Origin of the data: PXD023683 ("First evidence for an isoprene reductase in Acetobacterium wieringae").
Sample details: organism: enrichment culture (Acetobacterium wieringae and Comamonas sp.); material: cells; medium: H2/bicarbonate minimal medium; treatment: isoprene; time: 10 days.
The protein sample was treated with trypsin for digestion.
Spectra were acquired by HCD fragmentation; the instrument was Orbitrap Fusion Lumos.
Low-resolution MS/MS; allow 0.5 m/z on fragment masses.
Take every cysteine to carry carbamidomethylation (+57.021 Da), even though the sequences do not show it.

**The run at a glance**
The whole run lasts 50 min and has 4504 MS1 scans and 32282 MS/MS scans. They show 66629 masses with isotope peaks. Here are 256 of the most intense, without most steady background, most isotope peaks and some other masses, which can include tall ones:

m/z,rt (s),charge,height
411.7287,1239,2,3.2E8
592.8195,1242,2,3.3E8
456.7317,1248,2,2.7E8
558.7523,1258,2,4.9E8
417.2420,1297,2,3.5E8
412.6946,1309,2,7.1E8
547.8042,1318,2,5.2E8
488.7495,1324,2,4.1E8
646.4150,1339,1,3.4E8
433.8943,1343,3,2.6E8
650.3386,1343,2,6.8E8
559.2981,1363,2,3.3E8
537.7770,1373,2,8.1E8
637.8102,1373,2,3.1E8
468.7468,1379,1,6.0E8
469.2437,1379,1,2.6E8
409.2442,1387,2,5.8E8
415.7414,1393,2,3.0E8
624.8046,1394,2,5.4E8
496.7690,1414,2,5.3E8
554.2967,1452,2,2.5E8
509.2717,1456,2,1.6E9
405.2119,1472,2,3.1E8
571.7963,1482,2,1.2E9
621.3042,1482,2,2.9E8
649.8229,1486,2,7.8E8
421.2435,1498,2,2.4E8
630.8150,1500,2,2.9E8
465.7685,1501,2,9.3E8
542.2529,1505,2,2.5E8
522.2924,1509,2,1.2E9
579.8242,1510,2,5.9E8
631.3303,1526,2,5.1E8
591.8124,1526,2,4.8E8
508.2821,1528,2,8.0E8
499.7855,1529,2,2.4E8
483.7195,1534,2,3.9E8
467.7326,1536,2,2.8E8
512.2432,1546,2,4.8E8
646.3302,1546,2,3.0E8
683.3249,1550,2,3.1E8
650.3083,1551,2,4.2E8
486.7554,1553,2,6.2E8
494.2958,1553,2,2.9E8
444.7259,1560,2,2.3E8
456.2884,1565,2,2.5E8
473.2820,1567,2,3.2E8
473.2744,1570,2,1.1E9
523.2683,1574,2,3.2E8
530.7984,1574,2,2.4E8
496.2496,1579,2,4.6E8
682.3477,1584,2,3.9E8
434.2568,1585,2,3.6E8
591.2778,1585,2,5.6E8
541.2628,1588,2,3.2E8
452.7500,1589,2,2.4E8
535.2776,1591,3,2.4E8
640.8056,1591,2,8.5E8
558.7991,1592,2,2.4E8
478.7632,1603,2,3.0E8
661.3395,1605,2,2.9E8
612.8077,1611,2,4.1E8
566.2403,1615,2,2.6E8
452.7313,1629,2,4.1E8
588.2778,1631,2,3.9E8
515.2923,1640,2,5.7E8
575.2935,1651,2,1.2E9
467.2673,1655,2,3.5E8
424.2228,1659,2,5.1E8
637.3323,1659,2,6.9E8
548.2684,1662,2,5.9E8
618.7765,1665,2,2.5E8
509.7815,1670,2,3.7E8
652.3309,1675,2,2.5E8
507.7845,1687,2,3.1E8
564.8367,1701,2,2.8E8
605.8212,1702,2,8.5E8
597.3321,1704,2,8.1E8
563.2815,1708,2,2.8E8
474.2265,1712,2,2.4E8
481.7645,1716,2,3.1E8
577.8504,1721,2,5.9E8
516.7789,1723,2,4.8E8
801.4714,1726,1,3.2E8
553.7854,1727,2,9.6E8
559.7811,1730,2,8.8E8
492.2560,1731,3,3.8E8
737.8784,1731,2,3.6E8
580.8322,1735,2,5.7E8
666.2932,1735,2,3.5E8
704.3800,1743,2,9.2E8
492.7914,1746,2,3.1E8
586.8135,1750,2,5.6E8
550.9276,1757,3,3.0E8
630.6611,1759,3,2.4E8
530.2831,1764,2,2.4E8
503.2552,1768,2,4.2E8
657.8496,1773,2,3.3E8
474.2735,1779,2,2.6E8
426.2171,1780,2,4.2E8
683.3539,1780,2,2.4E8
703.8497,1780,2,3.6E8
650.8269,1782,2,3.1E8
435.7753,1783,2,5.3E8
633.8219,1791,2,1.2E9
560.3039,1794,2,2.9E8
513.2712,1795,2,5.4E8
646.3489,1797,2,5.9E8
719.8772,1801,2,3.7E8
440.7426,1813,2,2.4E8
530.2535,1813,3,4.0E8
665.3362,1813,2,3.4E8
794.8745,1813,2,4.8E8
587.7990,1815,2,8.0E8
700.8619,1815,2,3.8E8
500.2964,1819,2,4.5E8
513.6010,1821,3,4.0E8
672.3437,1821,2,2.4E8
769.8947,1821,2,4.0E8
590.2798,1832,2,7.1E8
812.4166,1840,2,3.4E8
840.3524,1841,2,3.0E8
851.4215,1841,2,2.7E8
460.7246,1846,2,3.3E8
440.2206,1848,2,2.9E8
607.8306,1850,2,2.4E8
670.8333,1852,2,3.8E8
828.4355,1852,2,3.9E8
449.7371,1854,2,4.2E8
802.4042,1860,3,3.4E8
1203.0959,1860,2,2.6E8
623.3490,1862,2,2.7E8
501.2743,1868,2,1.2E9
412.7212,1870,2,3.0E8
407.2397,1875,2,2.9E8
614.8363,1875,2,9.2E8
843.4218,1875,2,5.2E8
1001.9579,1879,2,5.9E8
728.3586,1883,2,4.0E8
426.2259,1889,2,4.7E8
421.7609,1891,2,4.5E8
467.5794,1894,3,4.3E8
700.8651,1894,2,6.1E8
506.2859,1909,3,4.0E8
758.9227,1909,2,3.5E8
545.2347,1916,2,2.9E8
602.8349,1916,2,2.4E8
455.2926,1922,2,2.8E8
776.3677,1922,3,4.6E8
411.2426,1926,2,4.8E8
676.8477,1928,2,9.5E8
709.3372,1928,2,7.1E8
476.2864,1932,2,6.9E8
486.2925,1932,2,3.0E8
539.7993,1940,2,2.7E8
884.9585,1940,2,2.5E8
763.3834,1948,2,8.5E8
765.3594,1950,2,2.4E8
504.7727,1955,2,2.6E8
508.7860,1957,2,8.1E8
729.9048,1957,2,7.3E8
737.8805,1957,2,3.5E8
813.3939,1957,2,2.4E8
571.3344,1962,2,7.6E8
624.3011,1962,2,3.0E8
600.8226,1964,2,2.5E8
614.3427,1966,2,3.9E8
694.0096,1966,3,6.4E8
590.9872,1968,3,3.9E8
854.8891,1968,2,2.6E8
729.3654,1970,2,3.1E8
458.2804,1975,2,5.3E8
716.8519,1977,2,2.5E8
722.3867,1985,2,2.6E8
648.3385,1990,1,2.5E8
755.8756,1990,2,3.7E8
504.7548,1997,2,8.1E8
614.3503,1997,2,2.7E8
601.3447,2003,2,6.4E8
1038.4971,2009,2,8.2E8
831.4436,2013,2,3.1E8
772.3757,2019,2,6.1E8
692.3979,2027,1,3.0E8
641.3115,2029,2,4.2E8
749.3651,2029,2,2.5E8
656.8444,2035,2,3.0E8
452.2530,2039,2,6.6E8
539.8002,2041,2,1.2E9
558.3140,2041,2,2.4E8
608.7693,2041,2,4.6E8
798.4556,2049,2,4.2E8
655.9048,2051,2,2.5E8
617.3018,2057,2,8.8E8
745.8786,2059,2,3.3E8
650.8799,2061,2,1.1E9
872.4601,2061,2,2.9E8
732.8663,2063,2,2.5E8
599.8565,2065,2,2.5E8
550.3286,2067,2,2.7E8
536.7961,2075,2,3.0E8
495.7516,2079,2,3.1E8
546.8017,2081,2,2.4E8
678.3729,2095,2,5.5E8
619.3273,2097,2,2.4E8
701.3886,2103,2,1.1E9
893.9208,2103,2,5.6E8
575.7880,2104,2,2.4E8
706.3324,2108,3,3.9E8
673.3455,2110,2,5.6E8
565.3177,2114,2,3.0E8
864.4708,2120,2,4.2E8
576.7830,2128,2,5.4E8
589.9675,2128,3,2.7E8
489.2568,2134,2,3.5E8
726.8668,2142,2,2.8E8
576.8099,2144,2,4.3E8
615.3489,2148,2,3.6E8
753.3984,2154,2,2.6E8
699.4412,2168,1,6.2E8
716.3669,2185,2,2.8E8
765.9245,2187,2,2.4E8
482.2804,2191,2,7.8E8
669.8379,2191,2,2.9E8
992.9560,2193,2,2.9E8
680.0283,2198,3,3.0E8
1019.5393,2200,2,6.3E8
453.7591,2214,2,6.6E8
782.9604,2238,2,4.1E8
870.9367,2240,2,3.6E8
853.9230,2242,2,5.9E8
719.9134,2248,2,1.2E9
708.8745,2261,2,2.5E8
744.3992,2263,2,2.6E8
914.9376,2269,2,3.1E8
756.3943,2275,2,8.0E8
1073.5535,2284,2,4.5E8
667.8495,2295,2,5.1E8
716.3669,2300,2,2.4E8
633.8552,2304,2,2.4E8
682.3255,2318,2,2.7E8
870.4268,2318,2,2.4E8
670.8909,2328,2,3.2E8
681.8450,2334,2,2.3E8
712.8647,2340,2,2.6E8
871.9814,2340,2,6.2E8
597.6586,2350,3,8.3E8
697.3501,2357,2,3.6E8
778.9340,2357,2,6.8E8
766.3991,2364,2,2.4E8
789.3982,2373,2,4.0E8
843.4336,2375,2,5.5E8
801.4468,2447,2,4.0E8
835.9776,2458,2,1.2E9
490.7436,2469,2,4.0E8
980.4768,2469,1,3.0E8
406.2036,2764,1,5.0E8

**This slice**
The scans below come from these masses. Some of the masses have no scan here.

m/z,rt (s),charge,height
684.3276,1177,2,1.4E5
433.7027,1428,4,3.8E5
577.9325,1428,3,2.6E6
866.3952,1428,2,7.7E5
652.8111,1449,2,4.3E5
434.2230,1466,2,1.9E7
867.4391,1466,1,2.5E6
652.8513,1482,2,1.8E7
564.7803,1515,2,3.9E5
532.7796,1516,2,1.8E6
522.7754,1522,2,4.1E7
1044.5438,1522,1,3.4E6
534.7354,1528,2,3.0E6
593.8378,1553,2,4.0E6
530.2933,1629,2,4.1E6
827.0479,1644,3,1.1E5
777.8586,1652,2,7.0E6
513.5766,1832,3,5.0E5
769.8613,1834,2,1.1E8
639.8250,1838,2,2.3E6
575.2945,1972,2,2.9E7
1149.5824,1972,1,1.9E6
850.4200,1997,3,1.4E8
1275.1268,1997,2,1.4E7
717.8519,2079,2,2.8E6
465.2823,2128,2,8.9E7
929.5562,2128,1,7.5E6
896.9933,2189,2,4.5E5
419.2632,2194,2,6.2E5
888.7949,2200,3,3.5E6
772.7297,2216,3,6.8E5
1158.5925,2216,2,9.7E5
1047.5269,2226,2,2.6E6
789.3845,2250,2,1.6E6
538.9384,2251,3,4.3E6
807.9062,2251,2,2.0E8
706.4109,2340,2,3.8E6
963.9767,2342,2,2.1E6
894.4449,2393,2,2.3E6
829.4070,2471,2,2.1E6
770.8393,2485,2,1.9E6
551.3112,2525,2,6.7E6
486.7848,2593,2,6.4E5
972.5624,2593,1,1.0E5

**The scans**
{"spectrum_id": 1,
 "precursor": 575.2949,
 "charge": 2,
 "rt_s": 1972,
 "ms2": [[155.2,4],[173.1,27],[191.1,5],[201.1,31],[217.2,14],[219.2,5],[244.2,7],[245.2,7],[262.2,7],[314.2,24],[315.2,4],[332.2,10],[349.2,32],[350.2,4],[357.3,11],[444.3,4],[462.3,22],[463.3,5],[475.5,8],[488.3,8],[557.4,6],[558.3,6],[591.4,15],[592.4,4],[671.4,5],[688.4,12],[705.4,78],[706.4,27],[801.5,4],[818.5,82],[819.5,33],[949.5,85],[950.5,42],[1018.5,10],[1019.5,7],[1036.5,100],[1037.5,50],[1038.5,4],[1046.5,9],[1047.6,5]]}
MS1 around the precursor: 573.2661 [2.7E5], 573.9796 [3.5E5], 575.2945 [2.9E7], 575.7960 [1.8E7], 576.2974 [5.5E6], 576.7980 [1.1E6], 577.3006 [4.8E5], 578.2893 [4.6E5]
Assignments: 173.1 (a_2); 201.1 (b_2); 244.2 (y_2-H2O); 245.2 (y_2-NH3); 262.2 (y_2); 314.2 (b_3-H2O); 332.2 (b_3 or y_3-NH3); 349.2 (y_3); 350.2 (y_3 M+1); 444.3 (y_4-H2O); 462.3 (y_4); 463.3 (y_4 M+1); 475.5 (y_8²⁺); 591.4 (y_5); 592.4 (y_5 M+1); 671.4 (b_6-NH3); 688.4 (b_6); 705.4 (y_6); 706.4 (y_6 M+1); 818.5 (y_7); 819.5 (y_7 M+1); 949.5 (y_8); 950.5 (y_8 M+1); 1018.5 (y_9-H2O); 1036.5 (y_9); 1037.5 (y_9 M+1)
Best match: LSMLNEISDK
Chance of being right: 99%
Alternatives: none found

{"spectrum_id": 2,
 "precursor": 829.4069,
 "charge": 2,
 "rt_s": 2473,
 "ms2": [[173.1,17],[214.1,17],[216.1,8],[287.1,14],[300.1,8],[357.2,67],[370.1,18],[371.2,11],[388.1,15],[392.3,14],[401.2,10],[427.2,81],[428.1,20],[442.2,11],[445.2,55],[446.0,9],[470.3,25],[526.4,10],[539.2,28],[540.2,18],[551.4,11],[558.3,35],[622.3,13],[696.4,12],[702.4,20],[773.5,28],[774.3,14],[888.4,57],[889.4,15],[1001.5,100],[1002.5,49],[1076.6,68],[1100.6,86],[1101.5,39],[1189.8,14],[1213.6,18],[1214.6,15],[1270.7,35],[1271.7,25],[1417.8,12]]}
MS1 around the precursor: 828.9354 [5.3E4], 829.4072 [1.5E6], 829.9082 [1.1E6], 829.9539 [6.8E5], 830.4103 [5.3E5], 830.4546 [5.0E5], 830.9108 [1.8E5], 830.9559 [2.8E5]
Assignments: 173.1 (b_1); 287.1 (b_2); 370.1 (b_3-H2O); 388.1 (b_3); 392.3 (y_4); 427.2 (b_4-H2O); 445.2 (b_4); 446.0 (b_4 M+1); 539.2 (y_5); 558.3 (b_5); 702.4 (y_6); 773.5 (y_7); 774.3 (y_7 M+1); 888.4 (y_8); 889.4 (y_8 M+1); 1001.5 (y_9); 1002.5 (y_9 M+1); 1100.6 (y_10); 1101.5 (y_10 M+1); 1213.6 (y_11); 1214.6 (y_11 M+1); 1270.7 (y_12); 1271.7 (y_12 M+1)
Best match: (carb)-ENTGLVIDAYFSGTK
Chance of being right: 90%
Alternatives: none found

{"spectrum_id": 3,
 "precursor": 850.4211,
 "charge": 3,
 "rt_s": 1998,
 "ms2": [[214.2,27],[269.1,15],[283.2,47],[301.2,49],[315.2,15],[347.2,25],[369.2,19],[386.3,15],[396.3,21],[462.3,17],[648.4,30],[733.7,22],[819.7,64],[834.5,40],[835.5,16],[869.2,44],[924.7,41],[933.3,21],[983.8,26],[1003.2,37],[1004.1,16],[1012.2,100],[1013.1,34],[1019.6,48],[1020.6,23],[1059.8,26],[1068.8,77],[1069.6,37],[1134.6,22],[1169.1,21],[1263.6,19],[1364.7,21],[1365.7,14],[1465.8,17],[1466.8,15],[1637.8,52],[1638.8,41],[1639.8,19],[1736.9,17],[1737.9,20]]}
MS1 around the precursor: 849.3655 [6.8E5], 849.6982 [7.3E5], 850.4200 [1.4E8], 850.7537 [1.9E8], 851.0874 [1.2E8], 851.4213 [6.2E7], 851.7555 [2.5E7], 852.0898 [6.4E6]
Assignments: 214.2 (b_2); 283.2 (b_3-H2O); 301.2 (b_3); 347.2 (y_3); 386.3 (a_4); 396.3 (b_4-H2O); 462.3 (y_4); 648.4 (y_6); 733.7 (y_13²⁺); 819.7 (y_15²⁺); 834.5 (y_7); 835.5 (y_7 M+1); 869.2 (y_16²⁺); 933.3 (y_17²⁺); 983.8 (y_18²⁺); 1003.2 (y_19-H2O²⁺); 1012.2 (y_19²⁺); 1019.6 (y_9); 1020.6 (y_9 M+1); 1059.8 (y_20-H2O²⁺); 1068.8 (y_20²⁺); 1134.6 (y_10); 1263.6 (y_11); 1364.7 (y_12); 1365.7 (y_12 M+1); 1465.8 (y_13); 1466.8 (y_13 M+1); 1637.8 (y_15); 1638.8 (y_15 M+1); 1736.9 (y_16); 1737.9 (y_16 M+1)
Best match: VNSILGTQVGDTTEDGKWSVDATR
Chance of being right: 99%
Alternatives: none found

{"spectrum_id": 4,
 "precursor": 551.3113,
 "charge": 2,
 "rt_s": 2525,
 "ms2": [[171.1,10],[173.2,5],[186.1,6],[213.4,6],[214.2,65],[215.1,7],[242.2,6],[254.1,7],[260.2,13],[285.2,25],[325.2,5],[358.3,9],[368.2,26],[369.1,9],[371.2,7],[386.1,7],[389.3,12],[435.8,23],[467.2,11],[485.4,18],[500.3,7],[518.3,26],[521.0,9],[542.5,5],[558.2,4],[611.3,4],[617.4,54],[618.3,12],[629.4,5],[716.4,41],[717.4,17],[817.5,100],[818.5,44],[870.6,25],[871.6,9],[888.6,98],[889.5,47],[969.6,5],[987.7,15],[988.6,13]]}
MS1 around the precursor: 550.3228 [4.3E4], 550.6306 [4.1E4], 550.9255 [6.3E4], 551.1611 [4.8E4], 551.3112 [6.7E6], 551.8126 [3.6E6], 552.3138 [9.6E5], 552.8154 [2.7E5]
Assignments: 186.1 (a_2); 214.2 (b_2); 242.2 (y_2-H2O); 260.2 (y_2); 285.2 (b_3); 358.3 (a_4); 368.2 (b_4-H2O); 369.1 (b_4-H2O M+1); 371.2 (y_3-H2O); 386.1 (b_4); 389.3 (y_3); 435.8 (y_8-H2O²⁺); 467.2 (b_5-H2O); 485.4 (b_5); 500.3 (y_4-H2O); 518.3 (y_4); 542.5 (prec-H2O²⁺); 617.4 (y_5); 618.3 (y_5 M+1); 716.4 (y_6); 717.4 (y_6 M+1); 817.5 (y_7); 818.5 (y_7 M+1); 870.6 (y_8-H2O); 871.6 (y_8-H2O M+1); 888.6 (y_8); 889.5 (y_8 M+1); 969.6 (y_9-H2O); 987.7 (y_9)
Best match: (carb)-AVATVVEELK
Chance of being right: 80%
Alternatives: none found

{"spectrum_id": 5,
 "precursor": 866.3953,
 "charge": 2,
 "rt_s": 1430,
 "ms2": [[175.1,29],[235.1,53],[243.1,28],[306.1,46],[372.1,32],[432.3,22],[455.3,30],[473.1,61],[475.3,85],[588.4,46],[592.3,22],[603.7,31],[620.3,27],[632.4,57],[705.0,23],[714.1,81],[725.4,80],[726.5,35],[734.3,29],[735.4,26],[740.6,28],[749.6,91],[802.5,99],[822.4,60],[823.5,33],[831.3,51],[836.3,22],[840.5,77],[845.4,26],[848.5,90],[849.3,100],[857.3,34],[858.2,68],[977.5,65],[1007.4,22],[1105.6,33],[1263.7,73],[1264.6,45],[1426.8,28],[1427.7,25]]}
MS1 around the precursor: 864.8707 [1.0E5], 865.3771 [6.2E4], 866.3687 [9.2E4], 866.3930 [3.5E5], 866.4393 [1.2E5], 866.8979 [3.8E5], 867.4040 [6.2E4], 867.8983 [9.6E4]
Assignments: 175.1 (y_1); 235.1 (b_2); 306.1 (b_3); 475.3 (y_5); 588.4 (y_6); 632.4 (y_12²⁺); 705.0 (y_13-H2O²⁺); 714.1 (y_13²⁺); 725.4 (y_7); 726.5 (y_7 M+1); 740.6 (y_14-H2O²⁺); 749.6 (y_14²⁺); 831.3 (y_15²⁺); 840.5 (y_8); 857.3 (prec-H2O²⁺); 977.5 (y_9); 1007.4 (b_9); 1105.6 (y_10); 1263.7 (y_12); 1264.6 (y_12 M+1); 1426.8 (y_13); 1427.7 (y_13 M+1)
Best match: AYAYGTQHDHLGGEGR
Chance of being right: 99%
Alternatives: none found

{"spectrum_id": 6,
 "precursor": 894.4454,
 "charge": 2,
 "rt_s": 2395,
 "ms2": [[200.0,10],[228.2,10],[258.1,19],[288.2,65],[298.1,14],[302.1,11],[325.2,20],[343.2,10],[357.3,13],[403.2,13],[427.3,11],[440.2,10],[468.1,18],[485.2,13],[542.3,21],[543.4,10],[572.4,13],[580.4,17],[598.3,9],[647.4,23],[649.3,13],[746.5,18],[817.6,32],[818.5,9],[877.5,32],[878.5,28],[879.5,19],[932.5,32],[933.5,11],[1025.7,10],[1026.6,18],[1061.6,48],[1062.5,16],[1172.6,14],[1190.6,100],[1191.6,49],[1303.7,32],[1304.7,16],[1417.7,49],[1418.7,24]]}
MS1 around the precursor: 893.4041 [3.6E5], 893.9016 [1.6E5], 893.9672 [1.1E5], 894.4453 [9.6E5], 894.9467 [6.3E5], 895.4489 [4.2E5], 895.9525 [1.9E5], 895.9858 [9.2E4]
Assignments: 258.1 (b_3); 288.2 (y_2); 343.2 (a_4); 403.2 (y_3); 468.1 (b_5-NH3); 485.2 (b_5); 580.4 (b_6-H2O); 598.3 (b_6); 647.4 (y_5); 746.5 (y_6); 817.6 (y_7); 818.5 (y_7 M+1); 932.5 (y_8); 933.5 (y_8 M+1); 1061.6 (y_9); 1062.5 (y_9 M+1); 1172.6 (y_10-H2O); 1190.6 (y_10); 1191.6 (y_10 M+1); 1303.7 (y_11); 1304.7 (y_11 M+1); 1417.7 (y_12); 1418.7 (y_12 M+1)
Best match: EAGLNIEEDAVMLDIR
Chance of being right: 99%
Alternatives: none found

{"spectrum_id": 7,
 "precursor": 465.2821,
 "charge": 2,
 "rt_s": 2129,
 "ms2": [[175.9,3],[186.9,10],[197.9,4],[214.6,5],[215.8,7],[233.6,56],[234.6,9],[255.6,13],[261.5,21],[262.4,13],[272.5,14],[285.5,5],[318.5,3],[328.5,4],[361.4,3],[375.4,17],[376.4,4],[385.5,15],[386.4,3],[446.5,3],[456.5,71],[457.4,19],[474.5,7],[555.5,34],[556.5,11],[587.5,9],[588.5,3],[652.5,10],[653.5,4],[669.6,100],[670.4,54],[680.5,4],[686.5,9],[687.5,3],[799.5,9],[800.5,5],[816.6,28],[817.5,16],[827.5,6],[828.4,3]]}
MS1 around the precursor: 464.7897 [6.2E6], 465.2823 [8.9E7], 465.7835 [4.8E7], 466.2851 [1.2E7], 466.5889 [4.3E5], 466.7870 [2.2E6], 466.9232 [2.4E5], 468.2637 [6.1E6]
Assignments: 261.5 (b_2); 272.5 (y_2); 375.4 (b_3); 376.4 (b_3 M+1); 385.5 (y_3); 386.4 (y_3 M+1); 446.5 (a_4); 474.5 (b_4); 555.5 (y_5); 556.5 (y_5 M+1); 652.5 (y_6-NH3); 653.5 (y_6-NH3 M+1); 669.6 (y_6); 670.4 (y_6 M+1); 799.5 (y_7-NH3); 800.5 (y_7-NH3 M+1); 816.6 (y_7); 817.5 (y_7 M+1)
Best match: LFNVALPR
Chance of being right: 99%
Alternatives: none found

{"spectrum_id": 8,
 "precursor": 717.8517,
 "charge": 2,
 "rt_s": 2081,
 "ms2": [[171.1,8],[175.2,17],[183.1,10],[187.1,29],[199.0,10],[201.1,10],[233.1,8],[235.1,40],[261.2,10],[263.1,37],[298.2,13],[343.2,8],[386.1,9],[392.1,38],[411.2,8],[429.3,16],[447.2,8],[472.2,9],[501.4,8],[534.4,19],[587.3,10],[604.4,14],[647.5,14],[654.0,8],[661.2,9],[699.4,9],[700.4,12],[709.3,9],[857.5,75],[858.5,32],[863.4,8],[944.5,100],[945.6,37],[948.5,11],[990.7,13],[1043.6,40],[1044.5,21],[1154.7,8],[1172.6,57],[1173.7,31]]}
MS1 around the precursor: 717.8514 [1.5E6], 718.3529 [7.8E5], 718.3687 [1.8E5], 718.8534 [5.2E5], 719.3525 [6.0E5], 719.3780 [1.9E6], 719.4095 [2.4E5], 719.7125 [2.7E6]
Assignments: 175.2 (y_1); 235.1 (a_2); 263.1 (b_2); 392.1 (b_3); 429.3 (y_7²⁺); 534.4 (y_4); 647.5 (y_5); 857.5 (y_7); 858.5 (y_7 M+1); 944.5 (y_8); 945.6 (y_8 M+1); 1043.6 (y_9); 1044.5 (y_9 M+1); 1154.7 (y_10-H2O); 1172.6 (y_10); 1173.7 (y_10 M+1)
Best match: MMEVSPLITEER
Chance of being right: 99%
Alternatives: none found

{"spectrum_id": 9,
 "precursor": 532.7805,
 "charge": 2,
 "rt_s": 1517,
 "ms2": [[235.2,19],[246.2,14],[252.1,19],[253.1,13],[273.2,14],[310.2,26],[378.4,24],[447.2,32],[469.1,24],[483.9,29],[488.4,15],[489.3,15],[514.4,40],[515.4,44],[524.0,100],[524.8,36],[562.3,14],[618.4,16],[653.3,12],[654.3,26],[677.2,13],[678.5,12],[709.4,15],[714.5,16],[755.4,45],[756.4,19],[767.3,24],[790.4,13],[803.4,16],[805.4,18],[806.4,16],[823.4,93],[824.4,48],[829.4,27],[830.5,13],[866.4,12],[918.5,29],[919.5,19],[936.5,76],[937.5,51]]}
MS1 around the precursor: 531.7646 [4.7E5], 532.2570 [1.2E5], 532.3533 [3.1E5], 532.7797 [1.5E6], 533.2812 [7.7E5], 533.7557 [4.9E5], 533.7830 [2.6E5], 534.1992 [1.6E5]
Assignments: 252.1 (b_4²⁺); 310.2 (y_2); 378.4 (b_6²⁺); 447.2 (y_3); 524.0 (prec-H2O²⁺); 562.3 (y_4); 618.4 (b_5); 709.4 (y_5); 755.4 (b_6); 756.4 (b_6 M+1); 805.4 (y_6-H2O); 823.4 (y_6); 824.4 (y_6 M+1); 918.5 (b_7); 936.5 (y_7); 937.5 (y_7 M+1)
Best match: KLNFDHYK
Chance of being right: 99%
Alternatives: none found

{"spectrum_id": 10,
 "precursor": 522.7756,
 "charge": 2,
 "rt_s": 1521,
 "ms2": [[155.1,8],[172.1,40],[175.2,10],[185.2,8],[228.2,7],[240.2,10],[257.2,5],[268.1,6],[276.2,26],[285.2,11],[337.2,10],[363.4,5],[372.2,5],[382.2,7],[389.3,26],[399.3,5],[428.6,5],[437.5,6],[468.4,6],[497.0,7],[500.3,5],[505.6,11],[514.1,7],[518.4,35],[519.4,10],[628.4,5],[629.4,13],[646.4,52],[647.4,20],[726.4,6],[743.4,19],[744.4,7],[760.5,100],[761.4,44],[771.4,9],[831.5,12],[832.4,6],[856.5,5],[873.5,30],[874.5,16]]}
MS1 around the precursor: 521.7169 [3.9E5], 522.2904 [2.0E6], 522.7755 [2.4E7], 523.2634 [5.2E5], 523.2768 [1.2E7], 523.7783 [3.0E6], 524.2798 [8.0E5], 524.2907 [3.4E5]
Assignments: 155.1 (b_2-NH3); 172.1 (b_2); 175.2 (y_1); 257.2 (a_3); 268.1 (b_3-NH3); 276.2 (y_2); 285.2 (b_3); 372.2 (y_3-NH3); 382.2 (b_4-NH3); 389.3 (y_3); 399.3 (b_4); 437.5 (y_7²⁺); 500.3 (y_4-H2O); 518.4 (y_4); 519.4 (y_4 M+1); 629.4 (y_5-NH3); 646.4 (y_5); 647.4 (y_5 M+1); 743.4 (y_6-NH3); 744.4 (y_6-NH3 M+1); 760.5 (y_6); 761.4 (y_6 M+1); 856.5 (y_7-NH3); 873.5 (y_7); 874.5 (y_7 M+1)
Best match: GNLNQEITR
Chance of being right: 99%
Alternatives: none found

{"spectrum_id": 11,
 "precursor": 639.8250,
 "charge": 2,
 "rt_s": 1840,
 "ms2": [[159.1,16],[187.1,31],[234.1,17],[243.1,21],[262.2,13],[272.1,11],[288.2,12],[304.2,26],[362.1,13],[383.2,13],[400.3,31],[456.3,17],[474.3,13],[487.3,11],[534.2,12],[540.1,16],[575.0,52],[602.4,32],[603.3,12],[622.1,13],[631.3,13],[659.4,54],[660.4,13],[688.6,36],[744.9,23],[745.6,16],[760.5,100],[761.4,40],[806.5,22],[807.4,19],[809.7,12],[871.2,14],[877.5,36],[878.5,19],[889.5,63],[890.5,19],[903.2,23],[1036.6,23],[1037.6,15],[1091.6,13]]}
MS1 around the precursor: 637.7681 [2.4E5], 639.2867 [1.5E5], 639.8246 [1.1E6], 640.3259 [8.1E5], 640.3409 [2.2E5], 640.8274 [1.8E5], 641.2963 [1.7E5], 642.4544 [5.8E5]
Assignments: 243.1 (b_3); 262.2 (y_2); 362.1 (a_4); 602.4 (y_5); 659.4 (y_6); 660.4 (y_6 M+1); 760.5 (y_7); 761.4 (y_7 M+1); 889.5 (y_8); 890.5 (y_8 M+1); 1036.6 (y_9); 1037.6 (y_9 M+1)
Best match: GANFETGNIISR
Chance of being right: 99%
Alternatives: none found

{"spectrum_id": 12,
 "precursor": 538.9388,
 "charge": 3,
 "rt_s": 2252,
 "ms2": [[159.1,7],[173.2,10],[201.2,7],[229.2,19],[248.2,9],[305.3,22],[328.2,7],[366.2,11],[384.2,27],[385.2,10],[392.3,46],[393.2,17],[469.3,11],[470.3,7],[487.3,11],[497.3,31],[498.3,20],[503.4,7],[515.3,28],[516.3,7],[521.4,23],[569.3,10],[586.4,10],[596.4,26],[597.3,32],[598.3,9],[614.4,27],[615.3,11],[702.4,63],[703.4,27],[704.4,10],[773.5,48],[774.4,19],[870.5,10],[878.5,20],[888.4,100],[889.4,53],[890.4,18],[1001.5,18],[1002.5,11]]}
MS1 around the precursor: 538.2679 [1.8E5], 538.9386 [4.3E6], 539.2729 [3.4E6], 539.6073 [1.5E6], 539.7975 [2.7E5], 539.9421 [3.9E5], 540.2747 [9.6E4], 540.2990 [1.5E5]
Against scan 2, this peptide measures about 43.00 Da lighter. Recurring here: that scan's y_4, y_6, y_7, y_8 and y_9. Moved by the same mass: scan 2's b_5 to 515.3.
Assignments: 173.2 (b_3²⁺); 248.2 (y_2); 305.3 (y_3); 328.2 (b_3-NH3); 384.2 (b_4-H2O); 392.3 (y_4); 393.2 (y_4 M+1); 487.3 (a_5); 497.3 (b_5-H2O); 515.3 (b_5); 516.3 (b_5 M+1); 521.4 (y_5-H2O); 586.4 (a_6); 596.4 (b_6-H2O); 597.3 (b_6-NH3); 598.3 (b_6-NH3 M+1); 614.4 (b_6); 615.3 (b_6 M+1); 702.4 (y_6); 703.4 (y_6 M+1); 773.5 (y_7); 774.4 (y_7 M+1); 870.5 (y_8-H2O); 888.4 (y_8); 889.4 (y_8 M+1); 1001.5 (y_9); 1002.5 (y_9 M+1)
Best match: ENTGLVIDAYFSGTK
Chance of being right: 99%
Alternatives: none found

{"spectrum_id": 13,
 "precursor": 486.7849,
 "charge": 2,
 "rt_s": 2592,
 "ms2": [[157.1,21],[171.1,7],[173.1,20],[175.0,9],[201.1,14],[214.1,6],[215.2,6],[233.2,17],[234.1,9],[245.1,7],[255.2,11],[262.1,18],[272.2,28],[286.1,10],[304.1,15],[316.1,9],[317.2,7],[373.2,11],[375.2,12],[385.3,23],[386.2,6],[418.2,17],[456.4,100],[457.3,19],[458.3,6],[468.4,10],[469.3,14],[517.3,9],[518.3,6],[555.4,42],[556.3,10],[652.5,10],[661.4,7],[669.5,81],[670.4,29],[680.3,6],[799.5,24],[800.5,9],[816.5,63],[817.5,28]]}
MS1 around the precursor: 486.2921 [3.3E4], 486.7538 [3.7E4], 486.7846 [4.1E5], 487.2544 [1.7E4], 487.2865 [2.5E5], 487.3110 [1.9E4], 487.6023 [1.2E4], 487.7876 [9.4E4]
Relative to scan 7, this peptide measures about 43.01 Da heavier. Recurring here: that scan's y_2, y_3, y_5, y_6 and y_7. Shifted by that mass: scan 7's b_2 to 304.1, b_3 to 418.2, b_4 to 517.3.
Assignments: 157.1 (b_1); 175.0 (y_1); 255.2 (y_2-NH3); 272.2 (y_2); 286.1 (b_2-H2O); 304.1 (b_2); 385.3 (y_3); 386.2 (y_3 M+1); 418.2 (b_3); 456.4 (y_4); 457.3 (y_4 M+1); 517.3 (b_4); 555.4 (y_5); 556.3 (y_5 M+1); 669.5 (y_6); 670.4 (y_6 M+1); 799.5 (y_7-NH3); 800.5 (y_7-NH3 M+1); 816.5 (y_7); 817.5 (y_7 M+1)
Best match: (carb)-LFNVALPR
Chance of being right: 85%
Alternatives: none found

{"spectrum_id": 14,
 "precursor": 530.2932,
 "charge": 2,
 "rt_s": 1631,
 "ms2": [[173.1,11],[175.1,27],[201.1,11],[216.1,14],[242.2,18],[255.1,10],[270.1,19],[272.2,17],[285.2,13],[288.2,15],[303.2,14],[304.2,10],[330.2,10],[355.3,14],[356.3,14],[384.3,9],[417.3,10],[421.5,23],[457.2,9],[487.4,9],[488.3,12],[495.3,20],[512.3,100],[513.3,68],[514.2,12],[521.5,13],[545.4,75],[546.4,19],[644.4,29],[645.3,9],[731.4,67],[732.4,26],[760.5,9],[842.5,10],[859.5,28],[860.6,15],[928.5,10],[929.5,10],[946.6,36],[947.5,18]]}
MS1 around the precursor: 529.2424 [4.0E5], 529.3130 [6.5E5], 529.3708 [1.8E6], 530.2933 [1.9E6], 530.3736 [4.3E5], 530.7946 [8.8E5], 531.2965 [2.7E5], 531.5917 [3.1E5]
Assignments: 173.1 (a_2); 175.1 (y_1); 201.1 (b_2); 288.2 (y_2); 417.3 (y_3); 488.3 (y_4); 521.5 (prec-H2O²⁺); 545.4 (y_5); 546.4 (y_5 M+1); 644.4 (y_6); 645.3 (y_6 M+1); 731.4 (y_7); 732.4 (y_7 M+1); 859.5 (y_8); 860.6 (y_8 M+1); 928.5 (y_9-H2O); 946.6 (y_9); 947.5 (y_9 M+1)
Best match: ISQSVGAELR
Chance of being right: 99%
Alternatives: none found

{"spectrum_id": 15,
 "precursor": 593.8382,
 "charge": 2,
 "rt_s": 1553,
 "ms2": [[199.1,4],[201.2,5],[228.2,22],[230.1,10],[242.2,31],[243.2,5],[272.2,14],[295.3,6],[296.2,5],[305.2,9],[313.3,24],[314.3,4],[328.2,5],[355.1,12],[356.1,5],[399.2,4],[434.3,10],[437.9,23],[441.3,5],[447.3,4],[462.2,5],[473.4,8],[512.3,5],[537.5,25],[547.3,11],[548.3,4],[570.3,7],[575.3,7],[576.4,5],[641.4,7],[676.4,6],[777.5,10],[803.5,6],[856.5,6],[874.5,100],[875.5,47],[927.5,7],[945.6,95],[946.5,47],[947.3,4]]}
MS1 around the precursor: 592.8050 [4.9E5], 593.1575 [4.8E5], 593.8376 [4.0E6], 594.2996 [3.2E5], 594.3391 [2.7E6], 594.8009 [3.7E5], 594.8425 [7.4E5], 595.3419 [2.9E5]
Assignments: 242.2 (b_2); 295.3 (b_3-H2O); 305.2 (y_3); 313.3 (b_3); 434.3 (y_4); 437.9 (y_8²⁺); 473.4 (y_9²⁺); 537.5 (y_10²⁺); 547.3 (y_5); 548.3 (y_5 M+1); 676.4 (y_6); 777.5 (y_7); 856.5 (y_8-H2O); 874.5 (y_8); 875.5 (y_8 M+1); 927.5 (y_9-H2O); 945.6 (y_9); 946.5 (y_9 M+1)
Best match: LKAPTEIETGK
Chance of being right: 99%
Alternatives: none found

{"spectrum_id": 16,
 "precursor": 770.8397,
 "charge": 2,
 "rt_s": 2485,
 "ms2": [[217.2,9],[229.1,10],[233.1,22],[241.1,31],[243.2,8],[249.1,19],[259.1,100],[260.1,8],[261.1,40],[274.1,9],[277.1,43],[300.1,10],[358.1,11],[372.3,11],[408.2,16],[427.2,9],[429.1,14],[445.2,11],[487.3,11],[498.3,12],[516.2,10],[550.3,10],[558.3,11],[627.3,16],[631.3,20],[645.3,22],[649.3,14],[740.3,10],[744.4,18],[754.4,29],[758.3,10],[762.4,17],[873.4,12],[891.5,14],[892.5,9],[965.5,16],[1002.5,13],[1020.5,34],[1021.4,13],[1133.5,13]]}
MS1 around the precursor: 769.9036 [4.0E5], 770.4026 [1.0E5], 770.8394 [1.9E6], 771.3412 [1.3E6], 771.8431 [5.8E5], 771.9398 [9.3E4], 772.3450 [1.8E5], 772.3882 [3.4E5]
Assignments: 249.1 (a_2); 259.1 (b_2-H2O); 277.1 (y_2 or b_2); 358.1 (b_3-H2O); 408.2 (y_3); 445.2 (b_4-H2O); 631.3 (b_6-H2O); 649.3 (b_6); 744.4 (b_7-H2O); 762.4 (b_7); 873.4 (b_8-H2O); 891.5 (b_8); 892.5 (y_7); 1002.5 (b_9-H2O); 1020.5 (b_9); 1021.4 (b_9 M+1); 1133.5 (b_10)
Best match: EFVSEGLEEIMEE
Chance of being right: 99%
Alternatives: none found

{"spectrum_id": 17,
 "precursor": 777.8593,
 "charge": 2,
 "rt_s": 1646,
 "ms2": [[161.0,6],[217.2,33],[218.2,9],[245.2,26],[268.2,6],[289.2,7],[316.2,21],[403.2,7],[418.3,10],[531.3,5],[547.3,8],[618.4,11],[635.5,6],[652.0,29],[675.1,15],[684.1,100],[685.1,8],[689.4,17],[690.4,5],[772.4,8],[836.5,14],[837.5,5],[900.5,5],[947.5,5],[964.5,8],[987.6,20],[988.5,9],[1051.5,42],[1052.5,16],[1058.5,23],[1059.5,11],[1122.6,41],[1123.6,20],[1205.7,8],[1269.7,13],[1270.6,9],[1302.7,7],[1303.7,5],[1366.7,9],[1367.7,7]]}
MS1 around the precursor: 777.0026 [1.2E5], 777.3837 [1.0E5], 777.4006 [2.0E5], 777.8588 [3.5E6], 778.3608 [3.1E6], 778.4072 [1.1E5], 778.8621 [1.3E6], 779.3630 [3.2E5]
Assignments: 218.2 (y_2); 268.2 (b_3-H2O); 289.2 (y_3); 418.3 (y_4); 547.3 (y_5); 618.4 (y_6); 635.5 (y_12²⁺); 675.1 (y_13-H2O²⁺); 684.1 (y_13²⁺); 689.4 (y_7); 690.4 (y_7 M+1); 836.5 (y_8); 837.5 (y_8 M+1); 947.5 (y_9-NH3); 964.5 (y_9); 1051.5 (y_10); 1052.5 (y_10 M+1); 1122.6 (y_11); 1123.6 (y_11 M+1); 1269.7 (y_12); 1270.6 (y_12 M+1); 1366.7 (y_13); 1367.7 (y_13 M+1)
Best match: STPFASQM(ox)AAEEAAK
Chance of being right: 99%
Alternatives: none found

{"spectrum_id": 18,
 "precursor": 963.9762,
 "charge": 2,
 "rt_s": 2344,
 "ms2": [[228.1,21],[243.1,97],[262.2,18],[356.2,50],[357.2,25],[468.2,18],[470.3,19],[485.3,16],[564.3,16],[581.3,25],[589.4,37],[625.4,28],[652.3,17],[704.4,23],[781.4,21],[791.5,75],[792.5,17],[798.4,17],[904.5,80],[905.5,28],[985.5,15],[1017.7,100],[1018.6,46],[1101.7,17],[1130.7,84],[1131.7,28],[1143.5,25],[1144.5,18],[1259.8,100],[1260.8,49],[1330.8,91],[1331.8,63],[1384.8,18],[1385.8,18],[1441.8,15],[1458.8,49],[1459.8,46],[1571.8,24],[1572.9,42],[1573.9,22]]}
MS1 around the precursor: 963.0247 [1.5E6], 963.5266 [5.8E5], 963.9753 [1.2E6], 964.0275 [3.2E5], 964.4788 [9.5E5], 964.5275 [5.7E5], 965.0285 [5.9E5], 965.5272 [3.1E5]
Assignments: 243.1 (b_2); 356.2 (b_3); 625.4 (y_5); 985.5 (y_8); 1143.5 (y_10); 1144.5 (y_10 M+1); 1458.8 (y_13); 1459.8 (y_13 M+1); 1571.8 (y_14)
Best match: NQIISDISANFVADYEK
Chance of being right: 90%
Alternatives: none found

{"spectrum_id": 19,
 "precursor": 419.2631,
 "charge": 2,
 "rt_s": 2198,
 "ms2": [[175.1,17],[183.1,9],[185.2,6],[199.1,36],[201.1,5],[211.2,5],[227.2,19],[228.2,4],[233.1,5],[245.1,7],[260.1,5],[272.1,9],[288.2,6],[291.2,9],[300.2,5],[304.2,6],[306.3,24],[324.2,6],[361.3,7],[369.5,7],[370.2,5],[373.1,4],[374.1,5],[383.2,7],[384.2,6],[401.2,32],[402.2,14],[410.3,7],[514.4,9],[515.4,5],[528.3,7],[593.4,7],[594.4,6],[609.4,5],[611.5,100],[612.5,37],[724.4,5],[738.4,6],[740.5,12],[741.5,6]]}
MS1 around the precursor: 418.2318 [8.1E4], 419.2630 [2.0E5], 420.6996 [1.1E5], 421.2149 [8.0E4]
Assignments: 175.1 (y_1); 199.1 (a_2); 227.2 (b_2); 272.1 (y_2); 306.3 (b_3-H2O or y_5²⁺); 324.2 (b_3); 383.2 (y_3-H2O); 401.2 (y_3); 410.3 (prec-H2O²⁺); 514.4 (y_4); 593.4 (y_5-H2O); 611.5 (y_5); 612.5 (y_5 M+1); 724.4 (y_6)
Best match: LLPIEPR
Chance of being right: 45%
Alternatives: LLPLEPR, probability 45%
Leucine and isoleucine cannot be told apart here.

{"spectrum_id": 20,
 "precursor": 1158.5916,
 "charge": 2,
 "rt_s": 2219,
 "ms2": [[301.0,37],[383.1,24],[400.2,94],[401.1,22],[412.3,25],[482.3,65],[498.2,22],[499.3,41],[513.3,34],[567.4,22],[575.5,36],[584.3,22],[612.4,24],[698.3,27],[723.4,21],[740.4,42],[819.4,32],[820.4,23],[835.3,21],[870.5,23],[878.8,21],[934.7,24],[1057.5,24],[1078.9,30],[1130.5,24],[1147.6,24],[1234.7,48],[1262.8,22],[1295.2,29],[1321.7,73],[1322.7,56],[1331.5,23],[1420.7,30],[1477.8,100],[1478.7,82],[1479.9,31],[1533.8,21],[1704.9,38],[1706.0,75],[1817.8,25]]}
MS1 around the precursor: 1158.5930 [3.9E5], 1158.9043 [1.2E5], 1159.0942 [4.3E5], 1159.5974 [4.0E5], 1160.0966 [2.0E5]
Assignments: 383.1 (b_4-NH3); 400.2 (b_4); 401.1 (b_4 M+1); 482.3 (b_5-NH3); 499.3 (b_5); 575.5 (y_5); 584.3 (a_6); 612.4 (b_6); 698.3 (a_8); 819.4 (y_7); 1234.7 (y_12); 1321.7 (y_13); 1322.7 (y_13 M+1); 1420.7 (y_14); 1477.8 (y_15); 1478.7 (y_15 M+1); 1704.9 (y_18); 1817.8 (y_19)
Best match: VNGEVIGGIGVSGGSVDEDMIIAK
Chance of being right: 90%
Alternatives: none found

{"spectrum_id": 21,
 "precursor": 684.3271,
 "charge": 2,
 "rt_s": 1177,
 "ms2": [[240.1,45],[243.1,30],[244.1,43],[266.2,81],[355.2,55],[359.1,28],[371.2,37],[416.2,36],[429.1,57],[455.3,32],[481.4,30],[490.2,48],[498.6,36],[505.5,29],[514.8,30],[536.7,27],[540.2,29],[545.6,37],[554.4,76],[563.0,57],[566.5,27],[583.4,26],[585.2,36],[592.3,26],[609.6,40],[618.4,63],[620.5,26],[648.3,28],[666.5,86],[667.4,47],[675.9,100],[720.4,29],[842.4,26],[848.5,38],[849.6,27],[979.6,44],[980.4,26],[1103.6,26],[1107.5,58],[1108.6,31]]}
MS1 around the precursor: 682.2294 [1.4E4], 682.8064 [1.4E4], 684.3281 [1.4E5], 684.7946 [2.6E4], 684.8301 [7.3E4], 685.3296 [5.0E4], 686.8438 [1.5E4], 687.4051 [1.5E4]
Assignments: 243.1 (y_3-H2O); 266.2 (b_2); 371.2 (y_4-H2O); 554.4 (b_9²⁺); 592.3 (b_5); 618.4 (b_10²⁺); 648.3 (y_6); 720.4 (b_6); 848.5 (b_7); 979.6 (b_8); 980.4 (b_8 M+1); 1107.5 (b_9); 1108.6 (b_9 M+1)
Best match: HQKPTQQMQQGG
Chance of being right: 99%
Alternatives: none found

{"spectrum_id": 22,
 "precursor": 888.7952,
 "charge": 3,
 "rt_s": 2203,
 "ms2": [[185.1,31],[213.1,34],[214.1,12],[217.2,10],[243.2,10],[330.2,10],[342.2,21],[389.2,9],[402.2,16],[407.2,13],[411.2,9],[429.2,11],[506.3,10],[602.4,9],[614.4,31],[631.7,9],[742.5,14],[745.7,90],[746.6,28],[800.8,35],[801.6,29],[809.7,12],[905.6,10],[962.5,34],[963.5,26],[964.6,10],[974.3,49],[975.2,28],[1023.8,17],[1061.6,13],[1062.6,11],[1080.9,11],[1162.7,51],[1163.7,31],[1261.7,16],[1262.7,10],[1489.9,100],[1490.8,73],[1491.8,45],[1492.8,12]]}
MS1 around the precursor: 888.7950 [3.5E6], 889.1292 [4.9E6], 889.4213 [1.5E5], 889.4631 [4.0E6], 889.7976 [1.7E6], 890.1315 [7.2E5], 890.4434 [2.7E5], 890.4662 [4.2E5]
Assignments: 185.1 (a_2); 213.1 (b_2); 342.2 (b_3); 402.2 (y_3); 602.4 (b_5-NH3); 614.4 (y_5); 631.7 (y_11²⁺); 742.5 (y_6); 745.7 (y_13²⁺); 809.7 (y_14²⁺); 905.6 (y_7); 962.5 (y_8); 963.5 (y_8 M+1); 974.3 (y_17²⁺); 1023.8 (y_18²⁺); 1061.6 (y_9); 1062.6 (y_9 M+1); 1080.9 (y_19²⁺); 1162.7 (y_10); 1163.7 (y_10 M+1); 1261.7 (y_11); 1262.7 (y_11 M+1); 1489.9 (y_13); 1490.8 (y_13 M+1)
Best match: VLEYNVSELQPMVTVGYKPDQVR
Chance of being right: 99%
Alternatives: none found

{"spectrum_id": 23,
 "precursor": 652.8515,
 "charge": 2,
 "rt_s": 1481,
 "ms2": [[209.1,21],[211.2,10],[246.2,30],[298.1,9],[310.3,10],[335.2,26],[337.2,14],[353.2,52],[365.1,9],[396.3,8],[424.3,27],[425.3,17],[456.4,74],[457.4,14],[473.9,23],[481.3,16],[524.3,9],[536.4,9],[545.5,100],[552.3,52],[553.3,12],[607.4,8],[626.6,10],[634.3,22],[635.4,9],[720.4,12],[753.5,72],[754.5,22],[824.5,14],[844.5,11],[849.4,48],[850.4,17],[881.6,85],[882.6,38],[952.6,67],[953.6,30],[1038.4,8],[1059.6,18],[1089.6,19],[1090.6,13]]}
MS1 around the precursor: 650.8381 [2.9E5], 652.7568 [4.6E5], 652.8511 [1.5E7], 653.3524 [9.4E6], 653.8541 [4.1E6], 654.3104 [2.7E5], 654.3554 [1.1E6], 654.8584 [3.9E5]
Assignments: 246.2 (y_2); 335.2 (b_3-H2O); 353.2 (b_3); 396.3 (a_4); 424.3 (b_4); 456.4 (y_4); 457.4 (y_4 M+1); 473.9 (b_10²⁺); 481.3 (b_5); 524.3 (a_6); 536.4 (y_11-H2O²⁺); 545.5 (y_11²⁺); 552.3 (b_6); 553.3 (b_6 M+1); 720.4 (b_8); 753.5 (y_7); 754.5 (y_7 M+1); 824.5 (y_8); 849.4 (b_9); 850.4 (b_9 M+1); 881.6 (y_9); 882.6 (y_9 M+1); 952.6 (y_10); 953.6 (y_10 M+1); 1059.6 (b_11); 1089.6 (y_11); 1090.6 (y_11 M+1)
Best match: SQHAGAPAEPIVK
Chance of being right: 99%
Alternatives: none found

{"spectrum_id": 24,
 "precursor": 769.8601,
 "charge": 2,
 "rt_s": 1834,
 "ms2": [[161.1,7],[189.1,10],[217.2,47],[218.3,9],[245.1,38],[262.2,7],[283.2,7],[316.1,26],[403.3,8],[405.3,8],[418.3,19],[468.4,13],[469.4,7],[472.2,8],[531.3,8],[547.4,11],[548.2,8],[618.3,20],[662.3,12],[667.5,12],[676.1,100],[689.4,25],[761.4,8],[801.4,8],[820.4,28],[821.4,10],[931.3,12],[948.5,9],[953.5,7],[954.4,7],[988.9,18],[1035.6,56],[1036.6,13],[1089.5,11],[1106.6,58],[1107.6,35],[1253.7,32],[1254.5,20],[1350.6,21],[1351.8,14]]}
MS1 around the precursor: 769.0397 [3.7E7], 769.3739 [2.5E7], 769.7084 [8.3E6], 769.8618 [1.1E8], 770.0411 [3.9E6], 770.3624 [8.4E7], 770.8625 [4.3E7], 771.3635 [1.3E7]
Compared with scan 17, this peptide measures about 16.00 Da lighter. Recurring here: that scan's y_4, y_5, y_6 and y_7. Shifted by that mass: that scan's y_8 to 820.4, y_9 to 948.5, y_10 to 1035.6, y_11 to 1106.6, y_12 to 1253.7.
Assignments: 161.1 (a_2); 189.1 (b_2); 405.3 (a_4); 418.3 (y_4); 547.4 (y_5); 618.3 (y_6); 676.1 (y_13²⁺); 689.4 (y_7); 820.4 (y_8); 821.4 (y_8 M+1); 948.5 (y_9); 1035.6 (y_10); 1036.6 (y_10 M+1); 1089.5 (y_11-NH3); 1106.6 (y_11); 1107.6 (y_11 M+1); 1253.7 (y_12); 1254.5 (y_12 M+1); 1350.6 (y_13); 1351.8 (y_13 M+1)
Best match: STPFASQMAAEEAAK
Chance of being right: 99%
Alternatives: none found

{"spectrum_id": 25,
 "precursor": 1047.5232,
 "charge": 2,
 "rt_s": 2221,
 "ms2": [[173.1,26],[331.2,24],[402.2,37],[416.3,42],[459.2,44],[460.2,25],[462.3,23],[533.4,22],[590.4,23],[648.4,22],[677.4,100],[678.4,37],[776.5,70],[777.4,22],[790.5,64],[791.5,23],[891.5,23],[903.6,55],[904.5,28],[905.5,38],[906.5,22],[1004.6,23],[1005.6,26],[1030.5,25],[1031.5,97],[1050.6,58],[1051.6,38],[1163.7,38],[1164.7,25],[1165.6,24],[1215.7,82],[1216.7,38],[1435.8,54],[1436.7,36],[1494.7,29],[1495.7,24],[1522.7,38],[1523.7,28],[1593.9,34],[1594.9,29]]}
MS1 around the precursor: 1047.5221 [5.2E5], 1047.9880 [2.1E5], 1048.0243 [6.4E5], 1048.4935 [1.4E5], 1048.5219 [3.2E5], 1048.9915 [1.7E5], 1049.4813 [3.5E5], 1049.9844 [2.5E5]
Assignments: 173.1 (a_2); 462.3 (y_4); 590.4 (y_5); 677.4 (y_6); 678.4 (y_6 M+1); 790.5 (y_7); 791.5 (y_7 M+1); 903.6 (y_8); 904.5 (y_8 M+1); 1050.6 (y_9); 1051.6 (y_9 M+1); 1163.7 (y_10); 1164.7 (y_10 M+1); 1435.8 (y_13); 1436.7 (y_13 M+1); 1593.9 (y_15); 1594.9 (y_15 M+1)
Best match: SIGN(deam)GAGTGSQLFLLSQDEAK
Chance of being right: 85%
Alternatives: none found

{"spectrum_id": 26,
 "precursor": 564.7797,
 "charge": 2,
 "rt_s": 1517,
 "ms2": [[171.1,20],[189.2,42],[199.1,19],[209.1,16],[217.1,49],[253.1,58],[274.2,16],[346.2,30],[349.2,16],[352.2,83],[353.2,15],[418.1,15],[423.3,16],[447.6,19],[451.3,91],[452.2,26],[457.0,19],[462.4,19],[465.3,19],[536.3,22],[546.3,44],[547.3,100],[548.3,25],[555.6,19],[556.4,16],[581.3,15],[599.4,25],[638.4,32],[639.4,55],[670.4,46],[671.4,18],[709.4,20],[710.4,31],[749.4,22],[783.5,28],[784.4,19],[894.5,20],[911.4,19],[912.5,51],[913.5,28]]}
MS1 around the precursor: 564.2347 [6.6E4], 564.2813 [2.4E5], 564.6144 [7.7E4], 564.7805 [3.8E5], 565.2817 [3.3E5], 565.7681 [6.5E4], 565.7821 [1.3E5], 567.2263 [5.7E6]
Assignments: 189.2 (a_2); 199.1 (b_2-H2O); 217.1 (b_2); 346.2 (b_3); 349.2 (y_3); 457.0 (y_8²⁺); 462.4 (y_4); 581.3 (y_5-H2O); 599.4 (y_5); 670.4 (y_6); 671.4 (y_6 M+1); 783.5 (y_7); 894.5 (y_8-H2O); 912.5 (y_8); 913.5 (y_8 M+1)
Best match: SEELAHLSDK
Chance of being right: 99%
Alternatives: none found

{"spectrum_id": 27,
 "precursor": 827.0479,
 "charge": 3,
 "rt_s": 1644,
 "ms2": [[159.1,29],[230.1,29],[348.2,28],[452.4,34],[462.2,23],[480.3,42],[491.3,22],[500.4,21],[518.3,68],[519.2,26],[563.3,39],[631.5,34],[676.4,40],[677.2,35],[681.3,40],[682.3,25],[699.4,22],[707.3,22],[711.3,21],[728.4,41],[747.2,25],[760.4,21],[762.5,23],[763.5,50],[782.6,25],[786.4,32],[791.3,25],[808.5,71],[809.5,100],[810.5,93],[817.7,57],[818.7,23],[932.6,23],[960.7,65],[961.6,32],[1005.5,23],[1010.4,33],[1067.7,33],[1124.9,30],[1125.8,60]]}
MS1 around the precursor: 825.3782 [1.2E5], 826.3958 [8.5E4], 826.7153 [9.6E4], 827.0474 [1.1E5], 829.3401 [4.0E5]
Assignments: nothing assigned
Best match: no confident match

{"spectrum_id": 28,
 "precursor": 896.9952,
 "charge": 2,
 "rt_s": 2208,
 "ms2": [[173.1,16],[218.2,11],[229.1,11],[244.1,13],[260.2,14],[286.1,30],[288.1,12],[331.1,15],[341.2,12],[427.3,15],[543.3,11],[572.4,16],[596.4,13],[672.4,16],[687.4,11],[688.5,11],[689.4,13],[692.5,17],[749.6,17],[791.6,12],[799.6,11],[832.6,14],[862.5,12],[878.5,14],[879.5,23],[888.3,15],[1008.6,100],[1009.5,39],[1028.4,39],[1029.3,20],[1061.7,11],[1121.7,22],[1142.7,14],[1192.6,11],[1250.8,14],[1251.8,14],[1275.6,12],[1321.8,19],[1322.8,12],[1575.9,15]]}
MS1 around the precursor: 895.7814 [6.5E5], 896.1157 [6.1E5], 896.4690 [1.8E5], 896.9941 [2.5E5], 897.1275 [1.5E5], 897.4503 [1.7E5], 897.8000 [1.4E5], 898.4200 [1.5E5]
Assignments: 218.2 (y_2); 244.1 (b_3); 331.1 (a_4); 341.2 (b_4-H2O); 543.3 (b_6); 672.4 (b_7); 888.3 (prec-H2O²⁺); 1008.6 (y_9); 1009.5 (y_9 M+1); 1121.7 (y_10); 1250.8 (y_11); 1321.8 (y_12); 1322.8 (y_12 M+1); 1575.9 (b_15)
Best match: GVSDLAELPPREVLVAQ
Chance of being right: 90%
Alternatives: none found

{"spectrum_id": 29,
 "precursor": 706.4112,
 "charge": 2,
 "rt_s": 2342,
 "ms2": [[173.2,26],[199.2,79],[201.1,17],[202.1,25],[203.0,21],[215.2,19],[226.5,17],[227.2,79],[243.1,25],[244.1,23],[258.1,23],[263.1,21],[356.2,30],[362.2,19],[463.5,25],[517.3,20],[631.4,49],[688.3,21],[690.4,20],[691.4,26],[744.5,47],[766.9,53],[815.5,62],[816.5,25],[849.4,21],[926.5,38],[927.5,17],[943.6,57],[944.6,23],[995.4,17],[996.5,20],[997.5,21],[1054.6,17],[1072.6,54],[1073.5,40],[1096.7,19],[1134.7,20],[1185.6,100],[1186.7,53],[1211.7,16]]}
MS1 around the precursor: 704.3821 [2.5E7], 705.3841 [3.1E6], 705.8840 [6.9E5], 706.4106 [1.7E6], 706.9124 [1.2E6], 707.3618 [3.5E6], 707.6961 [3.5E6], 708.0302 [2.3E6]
Assignments: 199.2 (a_2); 227.2 (b_2); 258.1 (y_2-H2O); 463.5 (y_8-H2O²⁺); 517.3 (y_4); 631.4 (y_5); 744.5 (y_6); 815.5 (y_7); 816.5 (y_7 M+1); 926.5 (y_8-NH3); 927.5 (y_8-NH3 M+1); 943.6 (y_8); 944.6 (y_8 M+1); 1054.6 (y_9-H2O); 1072.6 (y_9); 1073.5 (y_9 M+1); 1185.6 (y_10); 1186.7 (y_10 M+1)
Best match: LILEQALNQLEK
Chance of being right: 99%
Alternatives: none found

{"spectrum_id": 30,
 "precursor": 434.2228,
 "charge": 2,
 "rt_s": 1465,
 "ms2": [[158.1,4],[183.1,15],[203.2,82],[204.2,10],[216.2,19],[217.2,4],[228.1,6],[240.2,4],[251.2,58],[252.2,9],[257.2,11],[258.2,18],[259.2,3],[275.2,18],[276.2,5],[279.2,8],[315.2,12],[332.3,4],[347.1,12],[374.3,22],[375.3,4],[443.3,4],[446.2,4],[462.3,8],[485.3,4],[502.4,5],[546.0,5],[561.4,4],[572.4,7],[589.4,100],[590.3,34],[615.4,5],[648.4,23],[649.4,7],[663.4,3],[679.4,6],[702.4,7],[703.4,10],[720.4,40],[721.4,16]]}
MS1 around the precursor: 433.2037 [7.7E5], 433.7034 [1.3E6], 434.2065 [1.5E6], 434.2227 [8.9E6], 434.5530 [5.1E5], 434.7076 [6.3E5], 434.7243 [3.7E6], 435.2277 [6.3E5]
Assignments: 251.2 (a_2); 257.2 (y_2-H2O); 258.2 (y_2-NH3); 275.2 (y_2); 279.2 (b_2); 374.3 (y_3); 375.3 (y_3 M+1); 485.3 (y_4-NH3); 502.4 (y_4); 572.4 (y_5-NH3); 589.4 (y_5); 590.3 (y_5 M+1); 702.4 (y_6-H2O); 703.4 (b_6-H2O or y_6-NH3); 720.4 (y_6); 721.4 (b_6)
Best match: FMSQVQK
Chance of being right: 99%
Alternatives: none found

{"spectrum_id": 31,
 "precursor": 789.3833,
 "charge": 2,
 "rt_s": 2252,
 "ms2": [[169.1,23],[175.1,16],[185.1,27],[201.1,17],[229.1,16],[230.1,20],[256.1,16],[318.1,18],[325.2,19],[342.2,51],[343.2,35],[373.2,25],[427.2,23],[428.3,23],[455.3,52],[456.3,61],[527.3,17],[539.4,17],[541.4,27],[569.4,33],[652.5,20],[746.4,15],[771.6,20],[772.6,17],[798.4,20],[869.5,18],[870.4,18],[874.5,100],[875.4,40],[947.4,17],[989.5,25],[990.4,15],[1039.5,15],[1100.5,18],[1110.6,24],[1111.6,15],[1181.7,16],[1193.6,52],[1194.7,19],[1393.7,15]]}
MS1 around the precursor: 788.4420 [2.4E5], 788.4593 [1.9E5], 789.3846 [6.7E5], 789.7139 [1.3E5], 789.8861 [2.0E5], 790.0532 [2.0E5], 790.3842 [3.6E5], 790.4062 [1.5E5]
Assignments: 175.1 (y_1); 185.1 (b_2); 256.1 (b_3); 874.5 (y_6); 875.4 (y_6 M+1); 989.5 (y_7); 990.4 (y_7 M+1); 1193.6 (y_9); 1194.7 (y_9 M+1); 1393.7 (y_11)
Best match: LAAEGFDPYYLYR
Chance of being right: 85%
Alternatives: none found

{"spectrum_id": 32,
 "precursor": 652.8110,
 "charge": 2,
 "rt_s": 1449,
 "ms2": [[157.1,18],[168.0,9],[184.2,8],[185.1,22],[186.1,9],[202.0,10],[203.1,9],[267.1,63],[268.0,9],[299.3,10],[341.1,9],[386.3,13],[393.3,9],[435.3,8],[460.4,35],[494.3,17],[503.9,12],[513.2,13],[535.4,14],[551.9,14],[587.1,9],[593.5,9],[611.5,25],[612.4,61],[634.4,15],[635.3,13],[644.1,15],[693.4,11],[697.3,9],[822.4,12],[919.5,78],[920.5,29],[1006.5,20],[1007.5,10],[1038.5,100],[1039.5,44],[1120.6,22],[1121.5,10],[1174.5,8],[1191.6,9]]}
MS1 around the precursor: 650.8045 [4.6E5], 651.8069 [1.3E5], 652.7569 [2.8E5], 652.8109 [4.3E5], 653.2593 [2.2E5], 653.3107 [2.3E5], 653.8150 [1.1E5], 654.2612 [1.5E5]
Assignments: 157.1 (a_2); 185.1 (b_2); 299.3 (b_3); 386.3 (b_4); 460.4 (y_8²⁺); 494.3 (y_4); 503.9 (y_9²⁺); 612.4 (b_6); 644.1 (prec-H2O²⁺); 693.4 (y_6); 822.4 (y_7); 919.5 (y_8); 920.5 (y_8 M+1); 1006.5 (y_9); 1007.5 (y_9 M+1); 1120.6 (y_10); 1121.5 (y_10 M+1); 1174.5 (y_11-NH3); 1191.6 (y_11)
Best match: LANSPEAQSMEK
Chance of being right: 99%
Alternatives: none found

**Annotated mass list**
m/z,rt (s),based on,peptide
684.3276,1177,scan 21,HQKPTQQMQQGG
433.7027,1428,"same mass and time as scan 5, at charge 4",AYAYGTQHDHLGGEGR
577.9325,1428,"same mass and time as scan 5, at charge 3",AYAYGTQHDHLGGEGR
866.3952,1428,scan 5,AYAYGTQHDHLGGEGR
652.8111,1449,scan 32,LANSPEAQSMEK
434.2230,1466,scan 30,FMSQVQK
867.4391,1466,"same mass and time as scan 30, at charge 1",FMSQVQK
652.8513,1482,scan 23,SQHAGAPAEPIVK
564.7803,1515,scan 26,SEELAHLSDK
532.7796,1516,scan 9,KLNFDHYK
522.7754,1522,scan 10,GNLNQEITR
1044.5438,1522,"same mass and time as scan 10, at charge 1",GNLNQEITR
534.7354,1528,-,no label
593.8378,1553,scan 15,LKAPTEIETGK
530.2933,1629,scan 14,ISQSVGAELR
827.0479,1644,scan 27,no label
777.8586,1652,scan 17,STPFASQM(ox)AAEEAAK
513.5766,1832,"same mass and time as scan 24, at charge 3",STPFASQMAAEEAAK
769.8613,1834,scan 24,STPFASQMAAEEAAK
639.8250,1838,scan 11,GANFETGNIISR
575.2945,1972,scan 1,LSMLNEISDK
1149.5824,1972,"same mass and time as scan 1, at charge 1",LSMLNEISDK
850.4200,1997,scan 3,VNSILGTQVGDTTEDGKWSVDATR
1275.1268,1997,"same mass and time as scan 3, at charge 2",VNSILGTQVGDTTEDGKWSVDATR
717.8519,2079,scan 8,MMEVSPLITEER
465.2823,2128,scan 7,LFNVALPR
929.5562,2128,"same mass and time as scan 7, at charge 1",LFNVALPR
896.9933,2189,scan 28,GVSDLAELPPREVLVAQ
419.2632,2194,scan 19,LLPIEPR (I or L uncertain)
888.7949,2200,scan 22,VLEYNVSELQPMVTVGYKPDQVR
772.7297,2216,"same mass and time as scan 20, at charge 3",VNGEVIGGIGVSGGSVDEDMIIAK
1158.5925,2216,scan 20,VNGEVIGGIGVSGGSVDEDMIIAK
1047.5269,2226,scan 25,SIGN(deam)GAGTGSQLFLLSQDEAK
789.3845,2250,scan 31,LAAEGFDPYYLYR
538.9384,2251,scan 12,ENTGLVIDAYFSGTK
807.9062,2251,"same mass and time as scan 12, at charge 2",ENTGLVIDAYFSGTK
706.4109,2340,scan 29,LILEQALNQLEK
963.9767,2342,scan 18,NQIISDISANFVADYEK
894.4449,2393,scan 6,EAGLNIEEDAVMLDIR
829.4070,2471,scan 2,(carb)-ENTGLVIDAYFSGTK
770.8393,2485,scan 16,EFVSEGLEEIMEE
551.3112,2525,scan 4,(carb)-AVATVVEELK (uncertain)
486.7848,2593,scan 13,(carb)-LFNVALPR
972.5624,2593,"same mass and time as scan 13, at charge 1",(carb)-LFNVALPR